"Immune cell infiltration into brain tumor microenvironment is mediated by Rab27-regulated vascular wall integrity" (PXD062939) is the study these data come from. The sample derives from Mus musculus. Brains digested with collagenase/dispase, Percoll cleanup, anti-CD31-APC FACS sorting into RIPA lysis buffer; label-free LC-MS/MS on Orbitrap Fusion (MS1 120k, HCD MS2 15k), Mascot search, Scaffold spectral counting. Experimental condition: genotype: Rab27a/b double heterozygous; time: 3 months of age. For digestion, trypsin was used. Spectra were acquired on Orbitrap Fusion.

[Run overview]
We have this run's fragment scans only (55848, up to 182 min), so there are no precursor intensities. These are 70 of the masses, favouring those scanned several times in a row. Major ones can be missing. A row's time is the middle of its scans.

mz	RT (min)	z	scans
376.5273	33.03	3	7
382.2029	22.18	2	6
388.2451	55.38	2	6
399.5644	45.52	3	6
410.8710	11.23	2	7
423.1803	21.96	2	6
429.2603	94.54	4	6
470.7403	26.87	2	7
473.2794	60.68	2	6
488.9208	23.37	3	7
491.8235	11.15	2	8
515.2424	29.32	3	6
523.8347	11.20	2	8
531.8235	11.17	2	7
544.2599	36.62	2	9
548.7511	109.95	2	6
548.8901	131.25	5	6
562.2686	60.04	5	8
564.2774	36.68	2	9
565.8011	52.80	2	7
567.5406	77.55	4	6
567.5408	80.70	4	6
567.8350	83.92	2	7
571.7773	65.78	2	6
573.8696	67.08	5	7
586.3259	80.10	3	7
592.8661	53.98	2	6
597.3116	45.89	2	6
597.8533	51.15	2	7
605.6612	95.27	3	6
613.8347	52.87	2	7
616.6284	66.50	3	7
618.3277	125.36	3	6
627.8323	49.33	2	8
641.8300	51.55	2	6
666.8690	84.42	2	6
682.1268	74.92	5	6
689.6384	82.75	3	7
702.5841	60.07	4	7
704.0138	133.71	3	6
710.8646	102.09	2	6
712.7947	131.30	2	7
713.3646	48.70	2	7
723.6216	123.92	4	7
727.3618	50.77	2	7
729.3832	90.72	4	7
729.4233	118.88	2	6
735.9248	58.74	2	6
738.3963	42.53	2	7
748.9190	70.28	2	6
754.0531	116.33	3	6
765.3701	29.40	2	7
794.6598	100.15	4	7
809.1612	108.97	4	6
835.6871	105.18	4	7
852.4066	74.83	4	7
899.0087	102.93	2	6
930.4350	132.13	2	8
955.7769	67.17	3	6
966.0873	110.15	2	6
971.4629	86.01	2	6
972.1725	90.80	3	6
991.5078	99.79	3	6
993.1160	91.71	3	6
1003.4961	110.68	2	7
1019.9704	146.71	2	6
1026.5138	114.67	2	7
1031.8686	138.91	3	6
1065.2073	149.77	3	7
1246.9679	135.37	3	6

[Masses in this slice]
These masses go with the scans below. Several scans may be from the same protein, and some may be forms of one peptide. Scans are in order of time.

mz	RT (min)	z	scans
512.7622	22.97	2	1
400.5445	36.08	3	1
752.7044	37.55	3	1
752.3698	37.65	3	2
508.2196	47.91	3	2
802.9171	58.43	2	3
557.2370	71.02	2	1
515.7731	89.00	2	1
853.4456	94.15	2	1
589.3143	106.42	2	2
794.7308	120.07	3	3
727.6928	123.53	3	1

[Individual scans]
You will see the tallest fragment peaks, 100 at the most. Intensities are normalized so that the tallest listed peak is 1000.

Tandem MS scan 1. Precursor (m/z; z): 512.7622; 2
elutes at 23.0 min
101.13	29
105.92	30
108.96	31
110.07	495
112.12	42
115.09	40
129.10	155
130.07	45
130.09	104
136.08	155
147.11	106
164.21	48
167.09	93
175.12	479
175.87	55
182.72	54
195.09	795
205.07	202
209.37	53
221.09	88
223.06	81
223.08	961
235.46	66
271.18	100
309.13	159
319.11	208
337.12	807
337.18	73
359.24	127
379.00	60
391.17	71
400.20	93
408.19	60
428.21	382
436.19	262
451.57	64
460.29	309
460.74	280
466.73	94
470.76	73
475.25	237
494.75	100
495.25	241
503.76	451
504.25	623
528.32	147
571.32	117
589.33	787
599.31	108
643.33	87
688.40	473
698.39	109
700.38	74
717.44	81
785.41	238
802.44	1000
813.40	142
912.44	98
Fragment assignments: 175.12: y_1 +R, 359.24: y_3 +AL, 460.29: y_4 +T, 589.33: y_5 +E, 688.40: y_6 +V, 802.44: y_7 +N, 223.08: b_2 +[Formyl]-GH, 337.12: b_3 +N, 436.19: b_4 +V, 271.18: y_2-NH3, 571.32: y_5-H2O, 785.41: y_7-NH3, 205.07: b_2-H2O, 319.11: b_3-H2O, 195.09: a_2, 309.13: a_3, 503.76: parent-H2O²⁺, 504.25: parent-NH3²⁺, 110.07: imm H
Putative peptide: [Formyl]-GHNVETALR
Posterior probability: 0.85
Lower-ranked matches: -

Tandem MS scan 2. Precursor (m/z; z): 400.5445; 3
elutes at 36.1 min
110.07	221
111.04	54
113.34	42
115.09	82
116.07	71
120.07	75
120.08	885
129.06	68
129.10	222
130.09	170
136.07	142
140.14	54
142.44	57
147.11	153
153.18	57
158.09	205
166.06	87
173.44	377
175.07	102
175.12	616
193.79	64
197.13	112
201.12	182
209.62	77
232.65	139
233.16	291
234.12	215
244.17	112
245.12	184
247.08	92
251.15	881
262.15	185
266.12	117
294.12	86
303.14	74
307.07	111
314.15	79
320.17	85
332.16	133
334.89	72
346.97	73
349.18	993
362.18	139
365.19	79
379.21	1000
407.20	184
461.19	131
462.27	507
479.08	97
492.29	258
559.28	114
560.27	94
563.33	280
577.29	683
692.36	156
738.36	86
Fragment assignments: 175.12: y_1 +R, 262.15: y_2 +S, 349.18: y_3 +S, 462.27: y_4 +L, 577.29: y_5 +D, 251.15: b_2 +LH, 379.21: b_3 +Q, 492.29: b_4 +L, 738.36: b_6 +MD, 158.09: y_1-NH3, 245.12: y_2-NH3, 332.16: y_3-NH3, 559.28: y_5-H2O, 362.18: b_3-NH3, 175.07: int(SS), 201.12: int(LS), 247.08: int(MD), 266.12: int(HQ), 110.07: imm H
Putative peptide: LHQLMDLSSR
Posterior probability: 0.99
Lower-ranked matches: -

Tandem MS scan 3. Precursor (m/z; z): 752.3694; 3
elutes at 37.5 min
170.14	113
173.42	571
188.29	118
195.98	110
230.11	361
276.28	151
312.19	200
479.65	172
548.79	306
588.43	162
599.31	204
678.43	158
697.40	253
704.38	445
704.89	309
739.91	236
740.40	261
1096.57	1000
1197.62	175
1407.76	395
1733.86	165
Fragment assignments: 697.40: y_6, 1096.57: y_10, 548.79: y_10²⁺, 1197.62: y_11 +T, 599.31: y_11²⁺, 1407.76: y_13 +PL, 704.38: y_13²⁺, 739.91: y_14²⁺ +A, 230.11: b_2 +TQ, 312.19: int(PLT)
Putative peptide: TQESC[+58.0055]GIAPLTPSQSPKPEAR
Posterior probability: 0.90
Lower-ranked matches: -

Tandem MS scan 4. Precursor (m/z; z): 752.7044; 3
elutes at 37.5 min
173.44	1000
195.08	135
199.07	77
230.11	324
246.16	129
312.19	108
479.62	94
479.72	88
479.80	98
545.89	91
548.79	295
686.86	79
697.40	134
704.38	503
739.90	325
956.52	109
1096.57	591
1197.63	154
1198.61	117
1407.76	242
Fragment assignments: 246.16: y_2 +AR, 697.40: y_6, 1096.57: y_10, 548.79: y_10²⁺, 1197.63: y_11 +T, 1407.76: y_13 +PL, 704.38: y_13²⁺, 739.90: y_14²⁺ +A, 230.11: b_2 +TQ, 312.19: int(PLT)
Putative peptide: TQESC[+58.0055]GIAPLTPSQSPKPEAR picked at isotope +1
Posterior probability: 0.90
Lower-ranked matches: -

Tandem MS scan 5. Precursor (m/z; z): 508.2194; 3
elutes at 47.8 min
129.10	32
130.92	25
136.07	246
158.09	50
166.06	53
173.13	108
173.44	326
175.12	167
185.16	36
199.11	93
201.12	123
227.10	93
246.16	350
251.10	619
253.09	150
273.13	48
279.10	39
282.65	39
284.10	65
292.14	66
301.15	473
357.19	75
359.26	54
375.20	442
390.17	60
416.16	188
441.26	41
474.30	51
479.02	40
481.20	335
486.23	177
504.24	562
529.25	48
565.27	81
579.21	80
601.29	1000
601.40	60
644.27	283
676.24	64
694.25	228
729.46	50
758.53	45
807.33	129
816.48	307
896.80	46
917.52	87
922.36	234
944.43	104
Fragment assignments: 175.12: y_1 +R, 246.16: y_2 +A, 375.20: y_3 +E, 504.24: y_4 +E, 601.29: y_5 +P, 301.15: y_5²⁺, 944.43: y_8 +DLD, 279.10: b_2 +DY, 579.21: b_4 +YH, 694.25: b_5 +D, 807.33: b_6 +L, 922.36: b_7 +D, 158.09: y_1-NH3, 357.19: y_3-H2O, 486.23: y_4-H2O, 292.14: y_5-H2O²⁺, 676.24: b_5-H2O, 251.10: a_2, 199.11: int(PE-CO), 227.10: int(PE), 253.09: int(HD), 416.16: int(YHD), 481.20: int(HDLD), 136.07: imm Y
Putative peptide: DYYHDLDPEEAR
Posterior probability: 0.98
Lower-ranked matches: -

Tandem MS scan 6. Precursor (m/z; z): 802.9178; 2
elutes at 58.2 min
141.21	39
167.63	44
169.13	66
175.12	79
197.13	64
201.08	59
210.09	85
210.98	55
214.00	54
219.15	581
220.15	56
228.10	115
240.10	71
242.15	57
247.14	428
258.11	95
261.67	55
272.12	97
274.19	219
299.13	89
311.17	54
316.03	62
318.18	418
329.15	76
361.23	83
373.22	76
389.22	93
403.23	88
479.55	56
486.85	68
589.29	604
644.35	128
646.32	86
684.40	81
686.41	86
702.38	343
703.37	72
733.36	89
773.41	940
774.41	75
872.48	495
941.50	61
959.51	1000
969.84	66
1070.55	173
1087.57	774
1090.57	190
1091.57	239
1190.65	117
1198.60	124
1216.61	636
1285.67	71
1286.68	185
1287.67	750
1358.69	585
Fragment assignments: 175.12: y_1 +R, 274.19: y_2 +V, 403.23: y_3 +E, 589.29: y_5 +GE, 702.38: y_6 +L, 773.41: y_7 +A, 872.48: y_8 +V, 959.51: y_9 +S, 1087.57: y_10 +Q, 1216.61: y_11 +E, 1358.69: y_13 +AA, 247.14: b_2 +FV, 318.18: b_3 +A, 389.22: b_4 +A, 646.32: b_6 +EQ, 733.36: b_7 +S, 941.50: y_9-H2O, 1070.55: y_10-NH3, 1198.60: y_11-H2O, 219.15: a_2, 201.08: int(AE), 240.10: int(EQ-H2O), 242.15: int(VAA), 258.11: int(EQ), 272.12: int(AAE), 329.15: int(AEQ)
Putative peptide: FVAAEQSVALGEEVR
Posterior probability: 0.99
Lower-ranked matches: -

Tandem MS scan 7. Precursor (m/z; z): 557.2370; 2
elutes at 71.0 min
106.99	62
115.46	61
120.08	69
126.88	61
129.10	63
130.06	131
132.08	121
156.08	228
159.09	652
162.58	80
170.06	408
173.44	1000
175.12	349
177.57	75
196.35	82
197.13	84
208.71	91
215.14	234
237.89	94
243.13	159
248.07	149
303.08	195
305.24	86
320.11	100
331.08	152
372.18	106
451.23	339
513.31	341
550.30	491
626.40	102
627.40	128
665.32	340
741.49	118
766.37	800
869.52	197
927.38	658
Fragment assignments: 175.12: y_1 +R, 451.23: y_3 +FE, 550.30: y_4 +V, 665.32: y_5 +D, 766.37: y_6 +T, 927.38: y_7 +C[+58.0055], 320.11: a_2, 120.08: imm F, 159.09: imm W
Putative peptide: WC[+58.0055]TDVFER
Posterior probability: 0.90
Lower-ranked matches: -

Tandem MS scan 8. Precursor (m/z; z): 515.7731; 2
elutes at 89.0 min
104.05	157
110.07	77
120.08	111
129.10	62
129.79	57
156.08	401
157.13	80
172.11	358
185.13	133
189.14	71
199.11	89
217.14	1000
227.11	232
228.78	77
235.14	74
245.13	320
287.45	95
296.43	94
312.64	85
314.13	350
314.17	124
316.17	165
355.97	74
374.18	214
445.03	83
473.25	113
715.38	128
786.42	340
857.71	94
Fragment assignments: 156.08: y_1 +H, 227.11: y_2 +A, 374.18: y_3 +F, 473.25: y_4 +V, 715.38: y_6 +LE, 786.42: y_7 +A, 245.13: b_2 +ML, 316.17: b_3 +A, 217.14: a_2, 157.13: int(LA-CO), 185.13: int(LA), 314.17: int(ALE), 104.05: imm M, 110.07: imm H, 120.08: imm F
Putative peptide: MLALEVFAH
Posterior probability: 0.99
Lower-ranked matches: -

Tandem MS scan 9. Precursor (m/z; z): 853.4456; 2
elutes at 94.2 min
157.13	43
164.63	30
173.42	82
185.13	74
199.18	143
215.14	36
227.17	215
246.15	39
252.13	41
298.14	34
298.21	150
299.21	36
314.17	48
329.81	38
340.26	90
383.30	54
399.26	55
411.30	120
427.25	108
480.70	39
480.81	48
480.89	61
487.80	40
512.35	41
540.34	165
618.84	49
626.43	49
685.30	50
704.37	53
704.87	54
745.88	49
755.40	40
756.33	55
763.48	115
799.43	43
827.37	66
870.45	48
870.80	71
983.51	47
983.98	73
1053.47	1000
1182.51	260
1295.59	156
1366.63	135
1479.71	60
Fragment assignments: 685.30: y_5, 756.33: y_6 +A, 827.37: y_7 +A, 1053.47: y_9 +PE, 1182.51: y_10 +E, 1295.59: y_11 +L, 1366.63: y_12 +A, 1479.71: y_13 +I, 227.17: b_2 +LL, 340.26: b_3 +I, 411.30: b_4 +A, 199.18: a_2, 383.30: a_4, 157.13: int(IA-CO), 185.13: int(IA), 298.14: int(PEA), 298.21: int(LIA), 314.17: int(ALE), 427.25: int(IALE)
Putative peptide: LLIALEPEAASVYC[+58.0055]R
Posterior probability: 0.90
Lower-ranked matches: -

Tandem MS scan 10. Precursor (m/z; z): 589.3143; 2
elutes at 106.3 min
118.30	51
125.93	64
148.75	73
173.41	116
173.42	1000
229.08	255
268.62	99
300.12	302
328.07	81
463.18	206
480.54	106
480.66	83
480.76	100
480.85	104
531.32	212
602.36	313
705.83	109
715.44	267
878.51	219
Fragment assignments: 531.32: y_5, 602.36: y_6 +A, 715.44: y_7 +L, 878.51: y_8 +Y, 229.08: b_2 +[Formyl]-EA, 300.12: b_3 +A, 463.18: b_4 +Y
Putative peptide: [Formyl]-EAAYLAGLVSR
Posterior probability: 0.90
Lower-ranked matches: -

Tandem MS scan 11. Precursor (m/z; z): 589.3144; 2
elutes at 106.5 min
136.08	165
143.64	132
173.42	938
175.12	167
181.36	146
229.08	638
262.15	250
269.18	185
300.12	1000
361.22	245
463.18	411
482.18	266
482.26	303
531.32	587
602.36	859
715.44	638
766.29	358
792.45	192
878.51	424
Same precursor as scan 10 and at about the same time. The peaks in common include scan 10's b_2, b_3, b_4, y_5, y_6, y_7 and y_8.
Fragment assignments: 175.12: y_1 +R, 262.15: y_2 +S, 361.22: y_3 +V, 531.32: y_5 +GL, 602.36: y_6 +A, 715.44: y_7 +L, 878.51: y_8 +Y, 229.08: b_2 +[Formyl]-EA, 300.12: b_3 +A, 463.18: b_4 +Y, 136.08: imm Y
Putative peptide: [Formyl]-EAAYLAGLVSR
Posterior probability: 0.90
Lower-ranked matches: -

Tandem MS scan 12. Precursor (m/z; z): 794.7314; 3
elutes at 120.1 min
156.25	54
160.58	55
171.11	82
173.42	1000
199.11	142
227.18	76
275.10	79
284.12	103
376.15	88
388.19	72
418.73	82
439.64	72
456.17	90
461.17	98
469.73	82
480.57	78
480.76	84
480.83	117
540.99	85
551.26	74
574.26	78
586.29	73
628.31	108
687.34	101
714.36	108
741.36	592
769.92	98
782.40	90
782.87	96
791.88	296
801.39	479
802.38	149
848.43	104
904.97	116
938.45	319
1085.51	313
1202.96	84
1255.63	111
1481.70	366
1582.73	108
Fragment assignments: 714.36: y_6, 801.39: y_7 +S, 938.45: y_8 +H, 469.73: y_8²⁺, 1085.51: y_9 +F, 1255.63: y_11 +GI, 628.31: y_11²⁺, 1481.70: y_13 +PE, 741.36: y_13²⁺, 791.88: y_14²⁺ +T, 848.43: y_15²⁺ +L, 904.97: y_16²⁺ +L, 199.11: b_2 +TP, 461.17: b_4 +TC[+58.0055], 574.26: b_5 +L, 687.34: b_6 +L, 782.87: y_14-H2O²⁺, 171.11: a_2, 227.18: int(LL), 275.10: int(C[+58.0055]L), 284.12: int(PEG), 376.15: int(TC[+58.0055]L), 388.19: int(C[+58.0055]LL), 586.29: int(PTC[+58.0055]LL)
Putative peptide: TPTC[+58.0055]LLLTPEGIFHSFGYTAR
Posterior probability: 0.90
Lower-ranked matches: -

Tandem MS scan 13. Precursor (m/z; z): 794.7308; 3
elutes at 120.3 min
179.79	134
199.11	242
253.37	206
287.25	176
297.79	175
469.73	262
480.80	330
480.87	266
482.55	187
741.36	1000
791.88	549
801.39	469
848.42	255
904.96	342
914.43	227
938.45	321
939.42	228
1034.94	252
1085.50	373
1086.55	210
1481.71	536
Same precursor as scan 12 and at about the same time. Shared peaks include that scan's y_8, y_8²⁺, y_9, y_13, y_13²⁺, y_14²⁺, y_15²⁺ and y_16²⁺.
Fragment assignments: 801.39: y_7, 938.45: y_8 +H, 469.73: y_8²⁺, 1085.50: y_9 +F, 1481.71: y_13, 741.36: y_13²⁺, 791.88: y_14²⁺ +T, 848.42: y_15²⁺ +L, 904.96: y_16²⁺ +L, 199.11: b_2 +TP
Putative peptide: TPTC[+58.0055]LLLTPEGIFHSFGYTAR
Posterior probability: 0.90
Lower-ranked matches: -

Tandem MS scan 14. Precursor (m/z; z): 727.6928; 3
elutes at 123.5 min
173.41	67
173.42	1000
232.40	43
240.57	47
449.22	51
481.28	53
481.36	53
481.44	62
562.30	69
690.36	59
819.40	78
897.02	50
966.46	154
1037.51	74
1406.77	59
Fragment assignments: 449.22: y_3 +LC[+58.0055]R, 562.30: y_4 +L, 690.36: y_5 +Q, 819.40: y_6 +E, 966.46: y_7 +F, 1037.51: y_8 +A
Putative peptide: ASGGPYGAVGVDLAFEQLLC[+58.0055]R
Posterior probability: 0.90
Lower-ranked matches: -

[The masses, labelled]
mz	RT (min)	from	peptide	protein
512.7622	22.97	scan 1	[Formyl]-GHNVETALR	Hspa12b
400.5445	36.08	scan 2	LHQLMDLSSR	Hspa12b
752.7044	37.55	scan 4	TQESC[+58.0055]GIAPLTPSQSPKPEAR picked at isotope +1	Hspa12b
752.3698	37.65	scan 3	TQESC[+58.0055]GIAPLTPSQSPKPEAR	Hspa12b
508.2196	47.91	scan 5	DYYHDLDPEEAR	Hspa12b
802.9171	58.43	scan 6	FVAAEQSVALGEEVR	Hspa12b
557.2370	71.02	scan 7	WC[+58.0055]TDVFER	Hspa12b
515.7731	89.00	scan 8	MLALEVFAH	Hspa12b
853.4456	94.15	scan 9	LLIALEPEAASVYC[+58.0055]R	Hspa12b
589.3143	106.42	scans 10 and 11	[Formyl]-EAAYLAGLVSR	Hspa12b
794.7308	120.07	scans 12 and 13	TPTC[+58.0055]LLLTPEGIFHSFGYTAR	Hspa12b
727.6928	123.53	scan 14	ASGGPYGAVGVDLAFEQLLC[+58.0055]R	Hspa12b

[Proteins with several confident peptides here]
- Scans 1, 2, 3, 4, 5, 6, 7, 8, 9, 10, 11, 12, 13 and 14: 11 peptides of Heat shock 70 kDa protein 12B (Hspa12b, Q9CZJ2). These scans cover residues 32-52, 103-135, 167-175, 221-231, 237-251, 255-264, 346-366, 423-431 and 569-591 of its 685 residues.